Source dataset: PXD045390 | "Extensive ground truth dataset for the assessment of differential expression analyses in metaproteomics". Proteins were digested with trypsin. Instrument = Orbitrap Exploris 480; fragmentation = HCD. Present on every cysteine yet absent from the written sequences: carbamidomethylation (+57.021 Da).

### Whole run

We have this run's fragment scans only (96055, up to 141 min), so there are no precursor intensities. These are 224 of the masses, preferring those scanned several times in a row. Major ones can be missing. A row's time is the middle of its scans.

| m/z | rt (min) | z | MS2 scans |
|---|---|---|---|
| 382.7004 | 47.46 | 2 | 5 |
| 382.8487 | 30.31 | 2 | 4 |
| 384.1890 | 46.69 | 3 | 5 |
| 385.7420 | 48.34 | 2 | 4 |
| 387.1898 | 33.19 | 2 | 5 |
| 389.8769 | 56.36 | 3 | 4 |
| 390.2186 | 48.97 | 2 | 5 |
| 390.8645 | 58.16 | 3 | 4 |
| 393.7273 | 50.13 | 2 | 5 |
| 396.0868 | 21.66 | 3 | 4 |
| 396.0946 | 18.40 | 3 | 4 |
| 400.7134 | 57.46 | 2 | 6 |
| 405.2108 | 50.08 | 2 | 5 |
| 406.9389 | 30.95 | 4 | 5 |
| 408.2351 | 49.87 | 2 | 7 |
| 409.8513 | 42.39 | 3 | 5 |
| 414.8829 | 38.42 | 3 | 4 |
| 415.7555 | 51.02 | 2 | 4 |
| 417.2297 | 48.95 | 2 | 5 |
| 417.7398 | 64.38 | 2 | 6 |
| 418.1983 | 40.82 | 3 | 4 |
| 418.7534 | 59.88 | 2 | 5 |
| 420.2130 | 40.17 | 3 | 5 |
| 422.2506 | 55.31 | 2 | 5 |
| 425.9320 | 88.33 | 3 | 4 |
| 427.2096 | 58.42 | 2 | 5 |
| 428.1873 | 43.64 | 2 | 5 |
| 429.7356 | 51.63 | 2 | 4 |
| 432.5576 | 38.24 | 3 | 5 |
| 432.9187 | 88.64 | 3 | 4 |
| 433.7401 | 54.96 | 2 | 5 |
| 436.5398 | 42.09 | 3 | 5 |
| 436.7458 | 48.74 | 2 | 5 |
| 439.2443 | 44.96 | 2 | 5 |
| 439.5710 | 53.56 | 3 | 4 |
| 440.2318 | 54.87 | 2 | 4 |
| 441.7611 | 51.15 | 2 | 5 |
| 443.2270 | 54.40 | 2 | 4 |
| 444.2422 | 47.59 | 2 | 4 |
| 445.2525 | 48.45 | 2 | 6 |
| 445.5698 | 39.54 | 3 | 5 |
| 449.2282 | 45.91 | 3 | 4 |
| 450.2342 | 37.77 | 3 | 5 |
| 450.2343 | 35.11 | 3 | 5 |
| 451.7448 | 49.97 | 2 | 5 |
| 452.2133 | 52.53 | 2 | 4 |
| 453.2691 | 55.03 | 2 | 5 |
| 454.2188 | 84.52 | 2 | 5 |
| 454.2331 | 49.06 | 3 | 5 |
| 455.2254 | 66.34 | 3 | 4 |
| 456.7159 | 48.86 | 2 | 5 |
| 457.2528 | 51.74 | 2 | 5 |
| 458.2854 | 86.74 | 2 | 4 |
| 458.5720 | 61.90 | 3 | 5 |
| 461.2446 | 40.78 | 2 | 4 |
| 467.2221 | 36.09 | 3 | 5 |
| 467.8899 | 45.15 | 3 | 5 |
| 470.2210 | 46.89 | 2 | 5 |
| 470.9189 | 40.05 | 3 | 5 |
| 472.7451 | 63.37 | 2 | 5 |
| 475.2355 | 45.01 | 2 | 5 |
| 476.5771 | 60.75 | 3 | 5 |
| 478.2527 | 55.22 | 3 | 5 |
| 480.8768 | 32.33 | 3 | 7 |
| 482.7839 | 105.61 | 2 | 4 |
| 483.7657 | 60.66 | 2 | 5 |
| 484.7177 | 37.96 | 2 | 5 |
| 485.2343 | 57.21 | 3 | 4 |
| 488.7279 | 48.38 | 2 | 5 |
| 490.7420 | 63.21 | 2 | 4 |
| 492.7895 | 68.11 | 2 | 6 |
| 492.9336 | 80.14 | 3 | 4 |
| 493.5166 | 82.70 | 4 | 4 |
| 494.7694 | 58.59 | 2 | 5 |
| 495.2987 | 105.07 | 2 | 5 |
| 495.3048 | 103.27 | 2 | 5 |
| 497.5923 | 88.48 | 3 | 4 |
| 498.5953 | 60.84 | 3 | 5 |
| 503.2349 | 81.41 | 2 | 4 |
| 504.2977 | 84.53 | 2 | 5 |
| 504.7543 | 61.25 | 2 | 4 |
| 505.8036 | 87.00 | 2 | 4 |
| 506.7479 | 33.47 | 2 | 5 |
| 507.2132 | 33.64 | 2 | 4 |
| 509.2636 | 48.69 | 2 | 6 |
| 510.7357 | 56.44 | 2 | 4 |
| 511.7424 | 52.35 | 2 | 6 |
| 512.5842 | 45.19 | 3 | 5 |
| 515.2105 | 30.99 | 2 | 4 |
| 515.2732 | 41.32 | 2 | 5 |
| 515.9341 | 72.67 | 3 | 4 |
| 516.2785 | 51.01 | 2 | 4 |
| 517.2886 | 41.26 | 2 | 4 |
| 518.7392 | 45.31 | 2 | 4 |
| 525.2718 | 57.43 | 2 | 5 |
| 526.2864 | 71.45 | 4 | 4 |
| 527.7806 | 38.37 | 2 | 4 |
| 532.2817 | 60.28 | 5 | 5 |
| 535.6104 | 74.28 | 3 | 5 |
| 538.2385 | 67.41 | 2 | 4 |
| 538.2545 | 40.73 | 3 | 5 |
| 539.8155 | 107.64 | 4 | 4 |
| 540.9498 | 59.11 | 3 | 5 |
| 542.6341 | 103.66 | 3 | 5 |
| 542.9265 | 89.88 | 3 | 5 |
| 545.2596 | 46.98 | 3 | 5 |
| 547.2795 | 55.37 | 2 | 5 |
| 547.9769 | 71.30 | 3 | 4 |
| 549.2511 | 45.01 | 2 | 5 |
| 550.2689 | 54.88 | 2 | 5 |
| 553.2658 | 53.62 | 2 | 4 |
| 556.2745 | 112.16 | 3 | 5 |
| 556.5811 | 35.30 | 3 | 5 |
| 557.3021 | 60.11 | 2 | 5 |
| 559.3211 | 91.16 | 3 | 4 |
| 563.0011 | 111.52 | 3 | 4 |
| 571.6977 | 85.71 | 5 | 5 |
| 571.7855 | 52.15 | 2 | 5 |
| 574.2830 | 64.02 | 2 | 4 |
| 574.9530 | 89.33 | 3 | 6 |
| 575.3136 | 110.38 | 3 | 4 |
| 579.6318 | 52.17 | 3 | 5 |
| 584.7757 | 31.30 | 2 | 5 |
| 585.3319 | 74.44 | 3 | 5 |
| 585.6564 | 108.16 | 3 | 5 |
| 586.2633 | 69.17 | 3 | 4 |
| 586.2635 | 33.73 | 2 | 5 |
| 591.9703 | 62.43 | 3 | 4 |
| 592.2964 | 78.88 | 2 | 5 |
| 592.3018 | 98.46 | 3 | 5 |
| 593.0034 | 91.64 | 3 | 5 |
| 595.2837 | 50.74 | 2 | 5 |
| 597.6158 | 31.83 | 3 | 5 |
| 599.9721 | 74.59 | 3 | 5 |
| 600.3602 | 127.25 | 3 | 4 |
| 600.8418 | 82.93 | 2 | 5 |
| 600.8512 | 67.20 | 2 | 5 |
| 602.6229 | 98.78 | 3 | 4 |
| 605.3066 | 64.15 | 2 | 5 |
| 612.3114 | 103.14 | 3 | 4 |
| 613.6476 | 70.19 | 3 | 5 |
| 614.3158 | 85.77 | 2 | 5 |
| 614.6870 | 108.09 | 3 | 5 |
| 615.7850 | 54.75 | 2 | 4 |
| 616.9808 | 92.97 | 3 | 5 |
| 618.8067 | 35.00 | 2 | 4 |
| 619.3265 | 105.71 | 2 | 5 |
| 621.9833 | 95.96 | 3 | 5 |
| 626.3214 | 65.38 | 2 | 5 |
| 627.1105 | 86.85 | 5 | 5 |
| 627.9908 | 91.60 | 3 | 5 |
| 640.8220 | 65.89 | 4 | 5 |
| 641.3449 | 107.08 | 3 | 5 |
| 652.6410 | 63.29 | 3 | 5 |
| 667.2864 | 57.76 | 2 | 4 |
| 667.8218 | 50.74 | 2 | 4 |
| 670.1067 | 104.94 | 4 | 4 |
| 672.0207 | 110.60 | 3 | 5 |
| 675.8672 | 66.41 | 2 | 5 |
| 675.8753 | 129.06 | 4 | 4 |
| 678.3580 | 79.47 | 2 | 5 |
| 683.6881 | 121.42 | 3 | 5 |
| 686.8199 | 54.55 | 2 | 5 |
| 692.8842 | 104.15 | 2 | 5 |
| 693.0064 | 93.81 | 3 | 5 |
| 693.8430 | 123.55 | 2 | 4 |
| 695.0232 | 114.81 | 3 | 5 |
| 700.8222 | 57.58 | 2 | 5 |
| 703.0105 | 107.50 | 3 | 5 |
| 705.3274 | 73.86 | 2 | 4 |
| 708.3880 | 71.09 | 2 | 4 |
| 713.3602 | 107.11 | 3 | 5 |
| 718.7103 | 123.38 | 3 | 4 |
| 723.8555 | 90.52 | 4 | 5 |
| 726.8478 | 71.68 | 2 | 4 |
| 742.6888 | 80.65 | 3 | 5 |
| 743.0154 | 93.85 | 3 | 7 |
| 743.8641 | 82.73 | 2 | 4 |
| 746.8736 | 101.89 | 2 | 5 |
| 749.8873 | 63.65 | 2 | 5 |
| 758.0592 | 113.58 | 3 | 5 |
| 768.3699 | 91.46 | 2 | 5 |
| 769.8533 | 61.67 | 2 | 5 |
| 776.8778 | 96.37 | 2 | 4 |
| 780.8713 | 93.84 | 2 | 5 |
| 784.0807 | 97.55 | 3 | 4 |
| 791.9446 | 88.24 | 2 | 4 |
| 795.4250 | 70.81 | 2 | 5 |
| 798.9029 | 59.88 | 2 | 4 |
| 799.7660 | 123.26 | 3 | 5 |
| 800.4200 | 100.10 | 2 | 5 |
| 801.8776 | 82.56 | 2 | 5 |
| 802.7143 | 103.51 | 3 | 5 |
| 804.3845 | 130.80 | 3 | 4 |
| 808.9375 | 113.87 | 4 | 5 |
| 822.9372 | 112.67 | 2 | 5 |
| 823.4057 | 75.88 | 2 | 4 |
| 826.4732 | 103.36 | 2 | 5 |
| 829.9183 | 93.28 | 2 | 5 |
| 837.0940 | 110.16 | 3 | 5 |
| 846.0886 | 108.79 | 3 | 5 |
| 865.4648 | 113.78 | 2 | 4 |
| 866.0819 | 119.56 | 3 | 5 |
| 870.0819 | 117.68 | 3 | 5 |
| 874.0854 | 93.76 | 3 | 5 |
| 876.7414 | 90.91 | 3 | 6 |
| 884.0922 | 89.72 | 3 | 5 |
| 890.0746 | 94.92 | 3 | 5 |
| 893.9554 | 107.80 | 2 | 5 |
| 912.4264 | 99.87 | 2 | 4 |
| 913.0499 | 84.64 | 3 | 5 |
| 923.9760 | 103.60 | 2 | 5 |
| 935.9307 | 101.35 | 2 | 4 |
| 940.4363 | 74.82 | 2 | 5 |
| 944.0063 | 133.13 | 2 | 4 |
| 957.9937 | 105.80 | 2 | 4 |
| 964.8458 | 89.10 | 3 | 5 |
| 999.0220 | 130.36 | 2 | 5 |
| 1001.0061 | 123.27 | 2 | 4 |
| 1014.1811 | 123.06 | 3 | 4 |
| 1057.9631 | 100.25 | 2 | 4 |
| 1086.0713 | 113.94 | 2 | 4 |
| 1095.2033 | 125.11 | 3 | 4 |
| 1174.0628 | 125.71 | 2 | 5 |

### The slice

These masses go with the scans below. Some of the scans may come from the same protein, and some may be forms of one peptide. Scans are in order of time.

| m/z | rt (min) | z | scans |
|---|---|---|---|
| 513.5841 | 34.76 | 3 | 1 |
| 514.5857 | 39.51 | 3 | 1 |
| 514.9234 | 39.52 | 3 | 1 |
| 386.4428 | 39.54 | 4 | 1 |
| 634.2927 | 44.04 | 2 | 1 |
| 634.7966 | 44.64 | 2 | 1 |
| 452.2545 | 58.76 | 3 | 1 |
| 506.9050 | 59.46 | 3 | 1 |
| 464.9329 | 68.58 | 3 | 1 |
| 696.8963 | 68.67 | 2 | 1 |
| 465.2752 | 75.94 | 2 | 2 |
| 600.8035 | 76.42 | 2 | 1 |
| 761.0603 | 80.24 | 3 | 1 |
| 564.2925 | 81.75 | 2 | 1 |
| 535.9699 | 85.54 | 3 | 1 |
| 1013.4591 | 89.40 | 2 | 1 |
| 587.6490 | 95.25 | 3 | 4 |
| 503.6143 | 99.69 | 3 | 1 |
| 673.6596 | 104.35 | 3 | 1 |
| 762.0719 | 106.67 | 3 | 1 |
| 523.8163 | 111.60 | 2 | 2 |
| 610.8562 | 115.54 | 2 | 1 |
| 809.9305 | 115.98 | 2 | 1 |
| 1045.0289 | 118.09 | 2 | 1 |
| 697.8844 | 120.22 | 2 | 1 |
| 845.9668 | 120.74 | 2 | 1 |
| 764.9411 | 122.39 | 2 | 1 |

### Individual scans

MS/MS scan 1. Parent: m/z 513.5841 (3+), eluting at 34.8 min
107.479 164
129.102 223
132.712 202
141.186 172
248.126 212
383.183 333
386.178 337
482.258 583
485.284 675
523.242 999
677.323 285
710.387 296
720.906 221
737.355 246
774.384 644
Rank 1: RNDHIEPPKGQM[Oxidation]T
ID confidence: good
Competing matches: none close
Identified fragments: 383.183 [b(6)++]; 386.178 [b(3)+]; 523.242 [b(4)+]; 677.323 [y(6)+]; 710.387 [y(7)-CH4SO+]; 774.384 [y(7)+]

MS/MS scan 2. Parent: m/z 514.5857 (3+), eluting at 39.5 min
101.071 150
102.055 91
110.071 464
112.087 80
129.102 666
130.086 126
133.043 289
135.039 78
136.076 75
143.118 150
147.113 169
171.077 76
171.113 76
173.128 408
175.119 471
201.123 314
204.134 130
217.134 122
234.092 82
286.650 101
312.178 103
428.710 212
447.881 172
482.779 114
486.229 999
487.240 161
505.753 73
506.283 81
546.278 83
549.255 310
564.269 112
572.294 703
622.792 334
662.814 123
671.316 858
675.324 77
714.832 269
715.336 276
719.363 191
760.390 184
Rank 1: ISPFNEHEGEARR
ID confidence: good
Competing matches: none close
Identified fragments: 102.055 [Imm-E]; 110.071 [Imm-H]; 112.087 [Imm-R-NH3]; 173.128 [a(2)+]; 175.119 [y(1)+]; 201.123 [b(2)+]; 447.881 [y(11)+++]; 549.255 [y(9)++]; 622.792 [y(10)++]; 671.316 [y(11)++]; 714.832 [y(12)++]; 715.336 [y(12)++ isotope]

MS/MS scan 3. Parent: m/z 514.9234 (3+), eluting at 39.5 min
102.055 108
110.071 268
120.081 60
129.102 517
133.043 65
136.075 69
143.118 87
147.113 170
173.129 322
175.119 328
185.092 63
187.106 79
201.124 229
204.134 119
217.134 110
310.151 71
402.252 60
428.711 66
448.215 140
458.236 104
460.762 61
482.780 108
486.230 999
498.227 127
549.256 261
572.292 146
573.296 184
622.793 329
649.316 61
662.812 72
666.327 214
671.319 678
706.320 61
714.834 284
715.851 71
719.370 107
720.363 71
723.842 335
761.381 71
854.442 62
Rank 1: ISPFNEHEGEARR selected as M+1
ID confidence: firm
Competing matches: none close
Identified fragments: 102.055 [Imm-E]; 110.071 [Imm-H]; 120.081 [Imm-F]; 173.129 [a(2)+]; 175.119 [y(1)+]; 185.092 [internal SP]; 201.124 [b(2)+]; 549.256 [y(9)++]; 622.793 [y(10)++]; 671.319 [y(11)++]; 706.320 [y(12)-NH3++]; 714.834 [y(12)++]

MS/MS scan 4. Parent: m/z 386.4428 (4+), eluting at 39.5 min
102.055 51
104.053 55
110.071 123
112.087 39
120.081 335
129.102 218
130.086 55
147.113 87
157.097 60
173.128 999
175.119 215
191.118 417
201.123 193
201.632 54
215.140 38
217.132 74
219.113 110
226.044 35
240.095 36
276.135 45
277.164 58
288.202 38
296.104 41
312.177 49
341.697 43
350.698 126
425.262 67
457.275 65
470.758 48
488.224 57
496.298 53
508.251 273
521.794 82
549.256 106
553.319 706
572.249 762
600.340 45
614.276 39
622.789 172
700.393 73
Rank 1: ISPFNEHEGEARR selected as M+1
ID confidence: fair
Competing matches: none close
Identified fragments: 102.055 [Imm-E]; 110.071 [Imm-H]; 112.087 [Imm-R-NH3]; 120.081 [Imm-F]; 173.128 [a(2)+]; 175.119 [y(1)+]; 201.123 [b(2)+]; 201.632 [y(3)++]; 549.256 [y(9)++]; 614.276 [y(10)-NH3++]; 622.789 [y(10)++]

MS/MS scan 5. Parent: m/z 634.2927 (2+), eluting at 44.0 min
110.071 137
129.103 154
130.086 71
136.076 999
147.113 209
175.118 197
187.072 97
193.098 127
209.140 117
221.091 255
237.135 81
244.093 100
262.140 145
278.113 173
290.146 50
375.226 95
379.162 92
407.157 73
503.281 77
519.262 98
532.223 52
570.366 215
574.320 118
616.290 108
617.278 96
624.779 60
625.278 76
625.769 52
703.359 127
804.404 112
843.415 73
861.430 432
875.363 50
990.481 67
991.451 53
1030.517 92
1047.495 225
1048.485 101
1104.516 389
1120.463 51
Rank 1: YGGEGTEAQLDK
ID confidence: firm
Competing matches: none close
Identified fragments: 129.103 [y(1)-H2O+]; 130.086 [y(1)-NH3+]; 136.076 [Imm-Y]; 147.113 [y(1)+]; 187.072 [internal GE]; 193.098 [a(2)+]; 221.091 [b(2)+]; 244.093 [internal GGE]; 262.140 [y(2)+]; 278.113 [b(3)+]; 375.226 [y(3)+]; 379.162 [a(4)+]; 407.157 [b(4)+]; 503.281 [y(4)+]; 574.320 [y(5)+]; 703.359 [y(6)+]; 804.404 [y(7)+]; 843.415 [y(8)-H2O+]; 861.430 [y(8)+]; 875.363 [b(9)-H2O+]; 990.481 [y(9)+]; 1047.495 [y(10)+]; 1104.516 [y(11)+]

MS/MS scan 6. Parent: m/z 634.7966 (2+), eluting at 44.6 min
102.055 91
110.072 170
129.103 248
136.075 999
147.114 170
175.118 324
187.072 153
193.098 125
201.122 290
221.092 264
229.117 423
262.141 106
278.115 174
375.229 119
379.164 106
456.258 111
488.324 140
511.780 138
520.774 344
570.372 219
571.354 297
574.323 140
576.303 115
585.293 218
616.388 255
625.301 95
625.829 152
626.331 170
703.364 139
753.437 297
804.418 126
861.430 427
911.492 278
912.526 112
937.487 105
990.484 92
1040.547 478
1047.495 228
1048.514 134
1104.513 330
Rank 1: YGGEGTEAQLDK selected as M+1
ID confidence: firm
Competing matches: none close
Identified fragments: 102.055 [Imm-E]; 129.103 [y(1)-H2O+]; 136.075 [Imm-Y]; 147.114 [y(1)+]; 193.098 [a(2)+]; 221.092 [b(2)+]; 262.141 [y(2)+]; 278.115 [b(3)+]; 375.229 [y(3)+]; 574.323 [y(5)+]; 703.364 [y(6)+]; 804.418 [y(7)+]; 861.430 [y(8)+]; 990.484 [y(9)+]; 1047.495 [y(10)+]; 1104.513 [y(11)+]

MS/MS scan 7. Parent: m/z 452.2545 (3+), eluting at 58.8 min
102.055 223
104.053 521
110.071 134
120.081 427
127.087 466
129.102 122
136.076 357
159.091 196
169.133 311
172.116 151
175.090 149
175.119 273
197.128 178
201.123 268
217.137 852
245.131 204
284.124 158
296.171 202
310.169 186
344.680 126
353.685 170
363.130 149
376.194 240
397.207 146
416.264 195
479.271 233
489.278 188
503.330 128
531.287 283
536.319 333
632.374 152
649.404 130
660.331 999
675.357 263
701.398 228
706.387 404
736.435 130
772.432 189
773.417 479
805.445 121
Rank 1: IRPDHSLFLTR
ID confidence: good
Competing matches: none close
Identified fragments: 110.071 [Imm-H]; 120.081 [Imm-F]; 127.087 [b(2)-NH3++]; 175.119 [y(1)+]; 310.169 [b(5)++]; 344.680 [b(6)-H2O++]; 353.685 [b(6)++]; 536.319 [y(4)+]; 632.374 [y(5)-NH3+]; 649.404 [y(5)+]; 736.435 [y(6)+]
Probable co-eluting peptide: MLEDAGLR/2 at m/z 452.73, with 245.131 [b(2)+]; 416.264 [y(4)+]; 531.287 [y(5)+]; 660.331 [y(6)+]; 773.417 [y(7)+]

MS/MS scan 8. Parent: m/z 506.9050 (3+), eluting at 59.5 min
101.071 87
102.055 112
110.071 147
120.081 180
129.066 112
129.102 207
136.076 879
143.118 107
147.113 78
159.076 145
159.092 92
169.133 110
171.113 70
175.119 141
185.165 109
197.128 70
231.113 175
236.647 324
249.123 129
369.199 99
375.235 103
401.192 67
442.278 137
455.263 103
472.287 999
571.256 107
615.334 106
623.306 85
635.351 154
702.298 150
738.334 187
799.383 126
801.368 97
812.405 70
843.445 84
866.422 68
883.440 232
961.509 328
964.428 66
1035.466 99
Rank 1: TGEPVAYVMSDGHR
ID confidence: firm
Competing matches: none close
Identified fragments: 102.055 [Imm-E]; 110.071 [Imm-H]; 136.076 [Imm-Y]; 159.076 [b(2)+]; 175.119 [y(1)+]; 369.199 [y(3)+]; 401.192 [y(7)++]; 571.256 [y(5)+]; 702.298 [y(6)+]; 801.368 [y(7)+]; 964.428 [y(8)+]
Probable co-eluting peptide: AGNWKPGTAYPLSR/3 at m/z 506.60, with 129.066 [b(2)+]; 375.235 [y(3)+]; 472.287 [y(4)+]; 635.351 [y(5)+]; 812.405 [b(8)+]; 883.440 [b(9)+]; 961.509 [y(9)+]

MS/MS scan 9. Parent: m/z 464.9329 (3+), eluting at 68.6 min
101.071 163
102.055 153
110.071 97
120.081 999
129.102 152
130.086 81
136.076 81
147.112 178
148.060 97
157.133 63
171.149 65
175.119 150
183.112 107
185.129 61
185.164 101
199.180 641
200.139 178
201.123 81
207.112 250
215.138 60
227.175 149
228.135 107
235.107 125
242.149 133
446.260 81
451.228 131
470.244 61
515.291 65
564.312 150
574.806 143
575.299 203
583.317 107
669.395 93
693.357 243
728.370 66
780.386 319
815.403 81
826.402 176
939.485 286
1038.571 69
Rank 1: LLQVLNEHGLEK
ID confidence: firm
Competing matches: none close
Identified fragments: 101.071 [Imm-Q]; 102.055 [Imm-E]; 110.071 [Imm-H]; 129.102 [y(1)-H2O+]; 130.086 [y(1)-NH3+]; 147.112 [y(1)+]; 199.180 [a(2)+]; 227.175 [b(2)+]; 446.260 [y(4)+]; 470.244 [y(8)++]; 574.806 [y(10)-H2O++]; 575.299 [y(10)-NH3++]; 583.317 [y(5)+]; 826.402 [y(7)+]; 939.485 [y(8)+]
Probable co-eluting peptide: FSEIFER/2 at m/z 464.23, with 175.119 [y(1)+]; 235.107 [b(2)+]; 451.228 [y(3)+]; 564.312 [y(4)+]; 693.357 [y(5)+]; 780.386 [y(6)+]

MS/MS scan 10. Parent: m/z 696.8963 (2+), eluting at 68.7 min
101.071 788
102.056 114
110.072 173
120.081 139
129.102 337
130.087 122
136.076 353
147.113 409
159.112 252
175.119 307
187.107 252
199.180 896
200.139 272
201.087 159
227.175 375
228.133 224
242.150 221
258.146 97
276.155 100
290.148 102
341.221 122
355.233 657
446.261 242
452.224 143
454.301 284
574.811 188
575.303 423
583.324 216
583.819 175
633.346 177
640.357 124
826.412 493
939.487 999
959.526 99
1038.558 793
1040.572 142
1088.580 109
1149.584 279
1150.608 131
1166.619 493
Same neutral mass as scan 9, in a different charge state and at about the same time. The peaks in common include that scan's b(2)+, y(1)+, y(4)+, y(5)+, y(7)+ and y(8)+.
Rank 1: LLQVLNEHGLEK
ID confidence: firm
Competing matches: none close
Identified fragments: 101.071 [Imm-Q]; 102.056 [Imm-E]; 110.072 [Imm-H]; 129.102 [y(1)-H2O+]; 130.087 [y(1)-NH3+]; 147.113 [y(1)+]; 199.180 [a(2)+]; 200.139 [internal QV-CO]; 227.175 [b(2)+]; 228.133 [internal QV]; 242.150 [internal LQ]; 258.146 [y(2)-H2O+]; 276.155 [y(2)+]; 341.221 [internal LQV]; 355.233 [b(3)+]; 446.261 [y(4)+]; 454.301 [b(4)+]; 574.811 [y(10)-H2O++]; 575.303 [y(10)-NH3++]; 583.324 [y(5)+]; 583.819 [y(10)++]; 640.357 [y(11)++]; 826.412 [y(7)+]; 939.487 [y(8)+]; 1038.558 [y(9)+]; 1149.584 [y(10)-NH3+]; 1166.619 [y(10)+]

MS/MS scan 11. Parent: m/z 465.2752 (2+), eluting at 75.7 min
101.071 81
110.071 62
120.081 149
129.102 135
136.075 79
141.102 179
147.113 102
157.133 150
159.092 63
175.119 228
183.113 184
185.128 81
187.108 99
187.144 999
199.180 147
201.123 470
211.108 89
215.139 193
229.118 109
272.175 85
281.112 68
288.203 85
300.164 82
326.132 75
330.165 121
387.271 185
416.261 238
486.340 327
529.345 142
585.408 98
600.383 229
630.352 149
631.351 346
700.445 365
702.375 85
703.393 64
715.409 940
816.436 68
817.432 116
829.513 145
Rank 1: TLDALGAIR
ID confidence: firm
Competing matches: none close
Identified fragments: 157.133 [internal AL-CO]; 175.119 [y(1)+]; 185.128 [internal AL]; 187.144 [a(2)+]; 201.123 [internal LD-CO]; 215.139 [b(2)+]; 229.118 [internal LD]; 288.203 [y(2)+]; 330.165 [b(3)+]; 416.261 [y(4)+]; 529.345 [y(5)+]; 600.383 [y(6)+]; 715.409 [y(7)+]

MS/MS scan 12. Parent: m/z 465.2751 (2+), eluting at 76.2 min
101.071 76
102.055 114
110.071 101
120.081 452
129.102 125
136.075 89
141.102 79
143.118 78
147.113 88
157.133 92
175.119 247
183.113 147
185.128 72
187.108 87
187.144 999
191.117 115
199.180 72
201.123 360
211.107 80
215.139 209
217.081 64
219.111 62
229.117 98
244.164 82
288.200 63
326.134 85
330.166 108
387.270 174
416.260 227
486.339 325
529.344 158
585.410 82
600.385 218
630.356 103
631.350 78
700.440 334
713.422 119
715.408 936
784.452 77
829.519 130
The same precursor as scan 11 and at about the same time. Shared peaks include that scan's b(2)+, b(3)+, y(1)+, y(2)+, y(4)+, y(5)+, y(6)+ and y(7)+.
Rank 1: TLDALGAIR
ID confidence: firm
Competing matches: none close
Identified fragments: 157.133 [internal AL-CO]; 175.119 [y(1)+]; 185.128 [internal AL]; 187.144 [a(2)+]; 201.123 [internal LD-CO]; 215.139 [b(2)+]; 229.117 [internal LD]; 288.200 [y(2)+]; 330.166 [b(3)+]; 416.260 [y(4)+]; 529.344 [y(5)+]; 600.385 [y(6)+]; 715.408 [y(7)+]

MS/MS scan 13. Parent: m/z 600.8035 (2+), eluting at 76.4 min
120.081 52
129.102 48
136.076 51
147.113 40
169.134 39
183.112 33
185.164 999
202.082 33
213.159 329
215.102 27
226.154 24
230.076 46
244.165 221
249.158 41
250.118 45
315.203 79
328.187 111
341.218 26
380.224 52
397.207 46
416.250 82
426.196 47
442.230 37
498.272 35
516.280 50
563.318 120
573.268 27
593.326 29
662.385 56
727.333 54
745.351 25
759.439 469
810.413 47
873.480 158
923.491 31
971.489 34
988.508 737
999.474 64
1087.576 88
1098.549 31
Rank 1: NYLSAFGATTR
ID confidence: tentative
Competing matches: none close
Identified fragments: 120.081 [Imm-F]; 136.076 [Imm-Y]; 250.118 [a(2)+]; 810.413 [y(8)+]; 923.491 [y(9)+]
Probable co-eluting peptide: LVDNPVFTAPK/2 at m/z 600.83, with 147.113 [y(1)+]; 213.159 [b(2)+]; 244.165 [y(2)+]; 315.203 [y(3)+]; 328.187 [b(3)+]; 416.250 [y(4)+]; 442.230 [b(4)+]; 563.318 [y(5)+]; 662.385 [y(6)+]; 759.439 [y(7)+]; 873.480 [y(8)+]; 988.508 [y(9)+]; 1087.576 [y(10)+]

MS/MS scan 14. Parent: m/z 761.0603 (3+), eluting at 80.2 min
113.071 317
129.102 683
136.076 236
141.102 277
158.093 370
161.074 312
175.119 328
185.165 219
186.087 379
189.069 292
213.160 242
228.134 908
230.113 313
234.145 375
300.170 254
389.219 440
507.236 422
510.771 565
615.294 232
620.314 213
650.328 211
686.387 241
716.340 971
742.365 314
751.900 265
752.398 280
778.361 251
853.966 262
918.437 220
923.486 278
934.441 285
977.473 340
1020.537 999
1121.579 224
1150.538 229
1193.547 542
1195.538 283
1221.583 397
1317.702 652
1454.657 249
Rank 1: GMTQGTPYKPVTPGQLYLDSK
ID confidence: good
Competing matches: none close
Identified fragments: 129.102 [y(1)-H2O+]; 136.076 [Imm-Y]; 161.074 [a(2)+]; 189.069 [b(2)+]; 234.145 [y(2)+]; 389.219 [internal PYK]; 510.771 [y(9)++]; 686.387 [internal PYKPVT]; 923.486 [y(8)+]; 1020.537 [y(9)+]; 1121.579 [y(10)+]; 1317.702 [y(12)+]

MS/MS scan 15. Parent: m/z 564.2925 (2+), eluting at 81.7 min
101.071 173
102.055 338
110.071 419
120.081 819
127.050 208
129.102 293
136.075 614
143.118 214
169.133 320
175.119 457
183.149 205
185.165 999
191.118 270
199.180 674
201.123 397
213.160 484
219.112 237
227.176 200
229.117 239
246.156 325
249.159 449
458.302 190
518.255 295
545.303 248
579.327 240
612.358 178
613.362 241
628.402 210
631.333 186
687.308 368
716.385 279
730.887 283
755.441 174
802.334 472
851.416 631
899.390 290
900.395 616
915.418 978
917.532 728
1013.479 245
Rank 1: LVLDYYDAR
ID confidence: firm
Competing matches: none close
Identified fragments: 136.075 [Imm-Y]; 175.119 [y(1)+]; 185.165 [a(2)+]; 213.160 [b(2)+]; 246.156 [y(2)+]; 687.308 [y(5)+]; 802.334 [y(6)+]; 915.418 [y(7)+]

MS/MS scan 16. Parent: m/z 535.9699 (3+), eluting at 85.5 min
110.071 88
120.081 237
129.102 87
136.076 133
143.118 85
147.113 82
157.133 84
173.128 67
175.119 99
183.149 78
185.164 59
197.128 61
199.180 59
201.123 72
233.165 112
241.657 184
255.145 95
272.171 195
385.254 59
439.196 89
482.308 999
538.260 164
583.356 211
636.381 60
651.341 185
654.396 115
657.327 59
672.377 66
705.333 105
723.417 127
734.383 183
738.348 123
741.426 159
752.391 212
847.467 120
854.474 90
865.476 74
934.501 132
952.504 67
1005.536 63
Rank 1: SDVHVLTLSATPIPR
ID confidence: firm
Competing matches: none close
Identified fragments: 110.071 [Imm-H]; 173.128 [internal LS-CO]; 175.119 [y(1)+]; 201.123 [internal LS]; 241.657 [y(4)++]; 255.145 [y(2)-NH3+]; 272.171 [y(2)+]; 385.254 [y(3)+]; 439.196 [b(4)+]; 482.308 [y(4)+]; 538.260 [b(5)+]; 583.356 [y(5)+]; 636.381 [y(6)-H2O+]; 651.341 [b(6)+]; 654.396 [y(6)+]; 723.417 [y(7)-H2O+]; 734.383 [b(7)-H2O+]; 741.426 [y(7)+]; 752.391 [b(7)+]; 847.467 [b(8)-H2O+]; 865.476 [b(8)+]; 934.501 [b(9)-H2O+]; 952.504 [b(9)+]; 1005.536 [b(10)-H2O+]

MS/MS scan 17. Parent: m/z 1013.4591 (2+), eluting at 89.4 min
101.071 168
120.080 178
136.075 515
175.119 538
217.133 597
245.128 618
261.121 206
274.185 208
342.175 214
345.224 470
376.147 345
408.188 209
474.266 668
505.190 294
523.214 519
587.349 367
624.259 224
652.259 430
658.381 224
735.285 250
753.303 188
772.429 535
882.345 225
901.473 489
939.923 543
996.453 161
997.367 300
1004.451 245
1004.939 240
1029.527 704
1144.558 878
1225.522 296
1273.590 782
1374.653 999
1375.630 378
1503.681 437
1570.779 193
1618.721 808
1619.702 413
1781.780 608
Rank 1: FPYDETEDQENAIEAVR
ID confidence: firm
Competing matches: none close
Identified fragments: 101.071 [Imm-Q]; 120.080 [Imm-F]; 136.075 [Imm-Y]; 175.119 [y(1)+]; 217.133 [a(2)+]; 245.128 [b(2)+]; 261.121 [internal PY]; 274.185 [y(2)+]; 345.224 [y(3)+]; 376.147 [internal PYD]; 408.188 [b(3)+]; 474.266 [y(4)+]; 505.190 [internal PYDE]; 523.214 [b(4)+]; 587.349 [y(5)+]; 652.259 [b(5)+]; 658.381 [y(6)+]; 735.285 [b(6)-H2O+]; 753.303 [b(6)+]; 772.429 [y(7)+]; 882.345 [b(7)+]; 901.473 [y(8)+]; 939.923 [y(16)++]; 997.367 [b(8)+]; 1004.451 [p-H2O++]; 1004.939 [p-NH3++]; 1029.527 [y(9)+]; 1144.558 [y(10)+]; 1273.590 [y(11)+]; 1374.653 [y(12)+]; 1503.681 [y(13)+]; 1618.721 [y(14)+]; 1781.780 [y(15)+]

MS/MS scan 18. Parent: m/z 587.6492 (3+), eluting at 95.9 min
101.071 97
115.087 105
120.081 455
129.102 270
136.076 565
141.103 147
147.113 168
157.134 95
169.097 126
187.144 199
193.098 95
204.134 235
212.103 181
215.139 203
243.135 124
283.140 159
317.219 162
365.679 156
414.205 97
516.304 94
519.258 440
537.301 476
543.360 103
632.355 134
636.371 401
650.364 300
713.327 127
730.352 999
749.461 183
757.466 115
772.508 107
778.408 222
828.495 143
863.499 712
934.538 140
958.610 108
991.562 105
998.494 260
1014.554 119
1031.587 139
Rank 1: NKEFPNPANLVGYIGK
ID confidence: firm
Competing matches: none close
Identified fragments: 120.081 [Imm-F]; 129.102 [y(1)-H2O+]; 136.076 [Imm-Y]; 141.103 [internal PA-CO]; 147.113 [y(1)+]; 169.097 [internal PA]; 204.134 [y(2)+]; 212.103 [internal PN]; 283.140 [internal NPA]; 317.219 [y(3)+]; 365.679 [b(6)++]; 414.205 [b(7)++]; 516.304 [y(10)++]; 519.258 [b(4)+]; 537.301 [y(5)+]; 636.371 [y(6)+]; 713.327 [b(6)-NH3+]; 730.352 [b(6)+]; 749.461 [y(7)+]; 863.499 [y(8)+]; 934.538 [y(9)+]; 1014.554 [y(10)-NH3+]; 1031.587 [y(10)+]

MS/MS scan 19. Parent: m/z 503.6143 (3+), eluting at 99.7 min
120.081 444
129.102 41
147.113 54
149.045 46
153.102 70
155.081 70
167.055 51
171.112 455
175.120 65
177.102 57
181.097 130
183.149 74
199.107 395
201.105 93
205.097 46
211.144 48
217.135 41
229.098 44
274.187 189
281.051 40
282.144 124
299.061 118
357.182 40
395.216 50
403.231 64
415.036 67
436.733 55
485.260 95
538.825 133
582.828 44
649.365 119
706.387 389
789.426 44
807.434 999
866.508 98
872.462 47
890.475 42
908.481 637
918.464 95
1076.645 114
Rank 1: FGPMPIEVQHLLK
ID confidence: good
Competing matches: none close
Identified fragments: 120.081 [Imm-F]; 129.102 [y(1)-H2O+]; 147.113 [y(1)+]; 177.102 [a(2)+]; 205.097 [b(2)+]; 403.231 [y(10)+++]; 538.825 [y(9)++]; 866.508 [y(7)+]; 1076.645 [y(9)+]

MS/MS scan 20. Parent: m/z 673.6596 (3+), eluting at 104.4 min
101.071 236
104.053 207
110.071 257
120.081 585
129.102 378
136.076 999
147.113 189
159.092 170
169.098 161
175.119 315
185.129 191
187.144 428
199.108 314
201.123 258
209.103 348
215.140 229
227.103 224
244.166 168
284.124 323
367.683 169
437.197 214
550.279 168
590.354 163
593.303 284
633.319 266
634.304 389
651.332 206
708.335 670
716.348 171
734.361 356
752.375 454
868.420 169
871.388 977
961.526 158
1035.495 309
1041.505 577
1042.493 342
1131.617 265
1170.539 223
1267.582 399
Rank 1: HAPMLTTPEGLYDEFAAR
ID confidence: firm
Competing matches: none close
Identified fragments: 104.053 [Imm-M]; 110.071 [Imm-H]; 120.081 [Imm-F]; 136.076 [Imm-Y]; 169.098 [internal AP]; 175.119 [y(1)+]; 187.144 [internal LT-CO]; 199.108 [internal TP]; 209.103 [b(2)+]; 215.140 [internal LT]; 227.103 [internal PE]; 284.124 [internal PEG]; 367.683 [b(7)-H2O++]; 437.197 [b(4)+]; 550.279 [b(5)+]; 593.303 [y(5)+]; 633.319 [b(6)-H2O+]; 634.304 [y(11)++]; 651.332 [b(6)+]; 708.335 [y(6)+]; 734.361 [b(7)-H2O+]; 752.375 [b(7)+]; 871.388 [y(7)+]; 1035.495 [b(10)+]; 1041.505 [y(9)+]; 1170.539 [y(10)+]; 1267.582 [y(11)+]

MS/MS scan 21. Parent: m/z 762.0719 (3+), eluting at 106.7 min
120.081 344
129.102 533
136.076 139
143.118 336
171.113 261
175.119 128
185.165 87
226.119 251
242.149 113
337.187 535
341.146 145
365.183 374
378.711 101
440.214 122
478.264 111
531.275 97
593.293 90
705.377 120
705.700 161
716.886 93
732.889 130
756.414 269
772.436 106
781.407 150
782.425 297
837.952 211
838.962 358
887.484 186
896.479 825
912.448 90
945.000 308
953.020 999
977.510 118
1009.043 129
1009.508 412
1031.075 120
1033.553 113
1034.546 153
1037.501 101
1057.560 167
Rank 1: VAPQDVIESLSFSARPGNQLR
ID confidence: good
Competing matches: none close
Identified fragments: 120.081 [Imm-F]; 143.118 [a(2)+]; 171.113 [b(2)+]; 175.119 [y(1)+]; 341.146 [internal PQD]; 440.214 [internal PQDV]; 593.293 [b(6)-NH3+]; 705.377 [y(19)+++]; 716.886 [y(13)++]; 781.407 [y(14)++]; 837.952 [y(15)++]; 887.484 [y(16)++]; 945.000 [y(17)++]; 1034.546 [b(10)-H2O+]; 1057.560 [y(19)++]

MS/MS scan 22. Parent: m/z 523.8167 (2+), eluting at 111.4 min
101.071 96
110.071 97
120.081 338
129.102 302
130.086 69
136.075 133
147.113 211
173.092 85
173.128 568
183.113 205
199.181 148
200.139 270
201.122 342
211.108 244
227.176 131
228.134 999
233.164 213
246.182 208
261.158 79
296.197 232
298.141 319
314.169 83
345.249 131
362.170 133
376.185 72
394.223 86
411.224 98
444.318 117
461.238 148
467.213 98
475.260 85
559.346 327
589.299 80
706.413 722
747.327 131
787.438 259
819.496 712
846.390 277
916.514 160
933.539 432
Rank 1: INIFDVVVK
ID confidence: firm
Competing matches: none close
Identified fragments: 120.081 [Imm-F]; 129.102 [y(1)-H2O+]; 130.086 [y(1)-NH3+]; 147.113 [y(1)+]; 200.139 [a(2)+]; 211.108 [b(2)-NH3+]; 228.134 [b(2)+]; 233.164 [internal IF-CO]; 246.182 [y(2)+]; 261.158 [internal IF]; 314.169 [internal DVV]; 345.249 [y(3)+]; 362.170 [internal FDV]; 376.185 [internal IFD]; 444.318 [y(4)+]; 461.238 [internal FDVV]; 559.346 [y(5)+]; 706.413 [y(6)+]; 819.496 [y(7)+]; 916.514 [y(8)-NH3+]; 933.539 [y(8)+]

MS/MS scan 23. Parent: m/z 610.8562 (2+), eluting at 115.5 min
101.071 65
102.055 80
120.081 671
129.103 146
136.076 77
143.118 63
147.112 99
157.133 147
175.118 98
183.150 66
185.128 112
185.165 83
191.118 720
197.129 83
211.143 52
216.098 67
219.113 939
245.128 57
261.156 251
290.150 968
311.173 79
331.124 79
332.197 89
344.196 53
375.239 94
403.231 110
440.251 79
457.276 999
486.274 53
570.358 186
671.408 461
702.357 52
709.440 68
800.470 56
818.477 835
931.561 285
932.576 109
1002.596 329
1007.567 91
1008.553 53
Rank 1: AFALFTLPVNK
ID confidence: firm
Competing matches: none close
Identified fragments: 120.081 [Imm-F]; 129.103 [y(1)-H2O+]; 147.112 [y(1)+]; 157.133 [internal AL-CO]; 183.150 [internal LP-CO]; 185.128 [internal AL]; 191.118 [a(2)+]; 197.129 [internal PV]; 211.143 [internal LP]; 219.113 [b(2)+]; 261.156 [y(2)+]; 290.150 [b(3)+]; 311.173 [internal PVN]; 332.197 [internal FAL]; 375.239 [a(4)+]; 403.231 [b(4)+]; 440.251 [y(4)-NH3+]; 457.276 [y(4)+]; 570.358 [y(5)+]; 671.408 [y(6)+]; 800.470 [y(7)-H2O+]; 818.477 [y(7)+]; 931.561 [y(8)+]; 1002.596 [y(9)+]

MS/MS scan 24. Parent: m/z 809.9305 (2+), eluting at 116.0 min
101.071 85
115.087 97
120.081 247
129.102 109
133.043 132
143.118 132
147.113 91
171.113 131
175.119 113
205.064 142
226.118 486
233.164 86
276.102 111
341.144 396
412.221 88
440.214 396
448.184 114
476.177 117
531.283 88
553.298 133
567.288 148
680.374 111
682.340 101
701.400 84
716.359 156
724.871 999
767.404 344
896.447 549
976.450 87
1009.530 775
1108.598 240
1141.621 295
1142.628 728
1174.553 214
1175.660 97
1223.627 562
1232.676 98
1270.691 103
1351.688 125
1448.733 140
Against scan 21, the neutral mass is about 665.35 Da lighter. Recurring here: scan 21's b(2)+ and y(1)+. Shifted by that mass, divided by the ion's charge: scan 21's y(19)++ to 724.871 (y(13)++ here).
Rank 1: VAPQDVIESLSFSAR
ID confidence: firm
Competing matches: none close
Identified fragments: 101.071 [Imm-Q]; 120.081 [Imm-F]; 143.118 [a(2)+]; 171.113 [b(2)+]; 175.119 [y(1)+]; 226.118 [internal PQ]; 341.144 [internal PQD]; 440.214 [y(8)-NH3++]; 553.298 [internal PQDVI]; 567.288 [y(5)+]; 680.374 [y(6)+]; 682.340 [internal PQDVIE]; 716.359 [y(13)-NH3++]; 724.871 [y(13)++]; 767.404 [y(7)+]; 896.447 [y(8)+]; 1009.530 [y(9)+]; 1108.598 [y(10)+]; 1223.627 [y(11)+]; 1351.688 [y(12)+]; 1448.733 [y(13)+]

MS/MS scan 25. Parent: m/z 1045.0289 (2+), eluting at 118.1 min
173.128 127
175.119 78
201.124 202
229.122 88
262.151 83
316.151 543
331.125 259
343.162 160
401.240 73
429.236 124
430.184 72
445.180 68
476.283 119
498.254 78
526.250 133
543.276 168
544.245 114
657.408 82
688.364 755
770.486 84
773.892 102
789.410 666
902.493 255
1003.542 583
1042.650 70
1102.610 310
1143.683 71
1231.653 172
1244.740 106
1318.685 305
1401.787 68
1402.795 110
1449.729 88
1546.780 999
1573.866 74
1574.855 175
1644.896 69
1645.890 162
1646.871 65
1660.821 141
Rank 1: SLDLNPMSEVTLTPDTISR
ID confidence: firm
Competing matches: none close
Identified fragments: 173.128 [a(2)+]; 175.119 [y(1)+]; 201.124 [b(2)+]; 262.151 [y(2)+]; 316.151 [b(3)+]; 343.162 [internal DLN]; 401.240 [a(4)+]; 429.236 [b(4)+]; 476.283 [y(4)+]; 526.250 [b(5)-NH3+]; 543.276 [b(5)+]; 544.245 [internal PMSEV]; 688.364 [y(6)+]; 773.892 [y(14)++]; 789.410 [y(7)+]; 902.493 [y(8)+]; 1003.542 [y(9)+]; 1102.610 [y(10)+]; 1231.653 [y(11)+]; 1318.685 [y(12)+]; 1449.729 [y(13)+]; 1546.780 [y(14)+]; 1660.821 [y(15)+]
Probable co-eluting peptide: TNDIAGDGTTTATVLAQAIVR/2 at m/z 1044.55, with 331.125 [b(3)+]; 657.408 [y(6)+]; 770.486 [y(7)+]; 1644.896 [y(17)+]

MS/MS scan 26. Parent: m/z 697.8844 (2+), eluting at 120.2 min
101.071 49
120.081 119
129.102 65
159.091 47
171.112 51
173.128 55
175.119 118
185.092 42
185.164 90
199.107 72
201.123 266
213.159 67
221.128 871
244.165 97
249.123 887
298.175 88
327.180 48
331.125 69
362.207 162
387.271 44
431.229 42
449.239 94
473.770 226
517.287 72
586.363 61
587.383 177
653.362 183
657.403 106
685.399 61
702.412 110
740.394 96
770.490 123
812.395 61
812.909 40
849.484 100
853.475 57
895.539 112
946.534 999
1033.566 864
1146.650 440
Rank 1: TFISPFDSLVIR
ID confidence: firm
Competing matches: none close
Identified fragments: 120.081 [Imm-F]; 173.128 [internal IS-CO]; 175.119 [y(1)+]; 185.092 [internal SP]; 185.164 [internal LV-CO]; 201.123 [internal IS]; 213.159 [internal LV]; 221.128 [a(2)+]; 249.123 [b(2)+]; 298.175 [internal ISP]; 362.207 [b(3)+]; 387.271 [y(3)+]; 431.229 [b(4)-H2O+]; 449.239 [b(4)+]; 473.770 [y(8)++]; 517.287 [y(9)++]; 587.383 [y(5)+]; 702.412 [y(6)+]; 849.484 [y(7)+]; 946.534 [y(8)+]; 1033.566 [y(9)+]; 1146.650 [y(10)+]
Probable co-eluting peptide: TNDIAGDGTTTATVLAQAIVR/3 at m/z 696.70, with 331.125 [b(3)+]; 586.363 [y(5)+]; 657.403 [y(6)+]; 770.490 [y(7)+]

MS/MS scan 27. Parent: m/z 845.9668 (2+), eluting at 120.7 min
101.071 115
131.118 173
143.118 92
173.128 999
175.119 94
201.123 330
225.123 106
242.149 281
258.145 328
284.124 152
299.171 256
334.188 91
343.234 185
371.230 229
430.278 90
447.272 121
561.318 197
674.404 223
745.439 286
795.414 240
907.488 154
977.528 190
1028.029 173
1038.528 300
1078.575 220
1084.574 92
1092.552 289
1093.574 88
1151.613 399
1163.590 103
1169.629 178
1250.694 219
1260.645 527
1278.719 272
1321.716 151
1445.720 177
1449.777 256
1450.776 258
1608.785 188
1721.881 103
Rank 1: LQGAAVIMTQLAEFAK
ID confidence: good
Competing matches: none close
Identified fragments: 101.071 [Imm-Q]; 201.123 [y(2)-NH3+]; 225.123 [b(2)-NH3+]; 242.149 [b(2)+]; 299.171 [b(3)+]; 907.488 [y(8)+]; 1038.528 [y(9)+]; 1151.613 [y(10)+]; 1321.716 [y(12)+]; 1449.777 [y(14)+]; 1450.776 [y(14)+ isotope]
Probable co-eluting peptide: TVGIIPVHLYGQPADMTAIMAIAR/3 at m/z 846.79, with 175.119 [y(1)+]; 258.145 [b(3)+]; 371.230 [b(4)+]; 430.278 [y(4)+]; 561.318 [y(5)+]; 674.404 [y(6)+]; 745.439 [y(7)+]; 977.528 [y(9)+]; 1092.552 [y(10)+]; 1163.590 [y(11)+]; 1260.645 [y(12)+]; 1278.719 [b(12)+]; 1445.720 [y(14)+]; 1608.785 [y(15)+]; 1721.881 [y(16)+]

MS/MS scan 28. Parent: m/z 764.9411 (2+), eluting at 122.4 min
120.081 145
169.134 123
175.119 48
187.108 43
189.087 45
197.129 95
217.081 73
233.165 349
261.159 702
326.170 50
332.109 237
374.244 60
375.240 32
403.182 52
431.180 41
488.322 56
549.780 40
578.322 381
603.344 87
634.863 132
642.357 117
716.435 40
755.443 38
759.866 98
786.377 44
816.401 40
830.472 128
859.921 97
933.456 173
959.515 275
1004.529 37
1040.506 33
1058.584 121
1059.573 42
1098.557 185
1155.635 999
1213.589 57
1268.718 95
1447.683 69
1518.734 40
Rank 1: LFLPVENIDLLSR
ID confidence: firm
Competing matches: none close
Identified fragments: 120.081 [Imm-F]; 169.134 [internal PV-CO]; 175.119 [y(1)+]; 197.129 [internal PV]; 233.165 [a(2)+]; 261.159 [b(2)+]; 326.170 [internal PVE]; 374.244 [b(3)+]; 488.322 [y(4)+]; 578.322 [y(10)++]; 603.344 [y(5)+]; 634.863 [y(11)++]; 716.435 [y(6)+]; 830.472 [y(7)+]; 959.515 [y(8)+]; 1058.584 [y(9)+]; 1155.635 [y(10)+]; 1268.718 [y(11)+]

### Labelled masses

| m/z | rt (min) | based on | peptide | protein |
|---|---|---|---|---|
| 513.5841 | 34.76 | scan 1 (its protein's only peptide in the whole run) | RNDHIEPPKGQM[Oxidation]T | betI (rests on one peptide) |
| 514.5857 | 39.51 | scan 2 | ISPFNEHEGEARR | mfd |
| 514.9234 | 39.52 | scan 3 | ISPFNEHEGEARR selected as M+1 | mfd |
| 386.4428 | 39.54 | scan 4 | ISPFNEHEGEARR selected as M+1 (uncertain) | mfd, if the peptide is right |
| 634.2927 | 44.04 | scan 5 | YGGEGTEAQLDK | mfd |
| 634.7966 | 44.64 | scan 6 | YGGEGTEAQLDK selected as M+1 | mfd |
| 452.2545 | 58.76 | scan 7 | IRPDHSLFLTR | mfd |
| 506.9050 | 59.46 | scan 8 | TGEPVAYVMSDGHR | mfd |
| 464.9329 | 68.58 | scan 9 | LLQVLNEHGLEK | mfd |
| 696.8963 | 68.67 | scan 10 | LLQVLNEHGLEK | mfd |
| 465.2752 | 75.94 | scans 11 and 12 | TLDALGAIR | mfd |
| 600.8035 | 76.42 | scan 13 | NYLSAFGATTR (uncertain) | mfd, if the peptide is right |
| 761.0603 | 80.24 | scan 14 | GMTQGTPYKPVTPGQLYLDSK | mfd |
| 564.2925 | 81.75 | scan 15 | LVLDYYDAR | mfd |
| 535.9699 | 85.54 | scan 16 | SDVHVLTLSATPIPR | mfd |
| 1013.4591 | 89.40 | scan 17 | FPYDETEDQENAIEAVR | mfd |
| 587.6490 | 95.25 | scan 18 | NKEFPNPANLVGYIGK | mfd |
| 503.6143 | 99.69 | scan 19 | FGPMPIEVQHLLK | mfd |
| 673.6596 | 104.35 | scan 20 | HAPMLTTPEGLYDEFAAR | mfd |
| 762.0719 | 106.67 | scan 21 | VAPQDVIESLSFSARPGNQLR | mfd |
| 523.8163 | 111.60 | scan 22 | INIFDVVVK | mfd |
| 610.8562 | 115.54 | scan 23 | AFALFTLPVNK | mfd |
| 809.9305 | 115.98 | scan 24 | VAPQDVIESLSFSAR | mfd |
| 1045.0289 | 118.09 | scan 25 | SLDLNPMSEVTLTPDTISR | mfd |
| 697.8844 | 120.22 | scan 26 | TFISPFDSLVIR | mfd |
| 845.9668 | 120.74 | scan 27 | LQGAAVIMTQLAEFAK | mfd |
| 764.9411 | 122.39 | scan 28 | LFLPVENIDLLSR | mfd |

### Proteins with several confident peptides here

- Scans 2, 3, 5, 6, 7, 8, 9, 10, 11, 12, 14, 15, 16, 17, 18, 19, 20, 21, 22, 23, 24, 25, 26, 27 and 28: 21 peptides of Transcription-repair-coupling factor (mfd, Q1MGP3, Rhizobium johnstonii). These scans cover residues 37-50, 121-141, 212-230, 300-308, 317-337, 342-363, 389-397, 422-433, 542-566, 601-635, 769-783, 810-821, 932-942, 1069-1081, 1110-1125, 1132-1142 and 1151-1166 of its 1166 residues. Scans 4 and 13 may belong here too.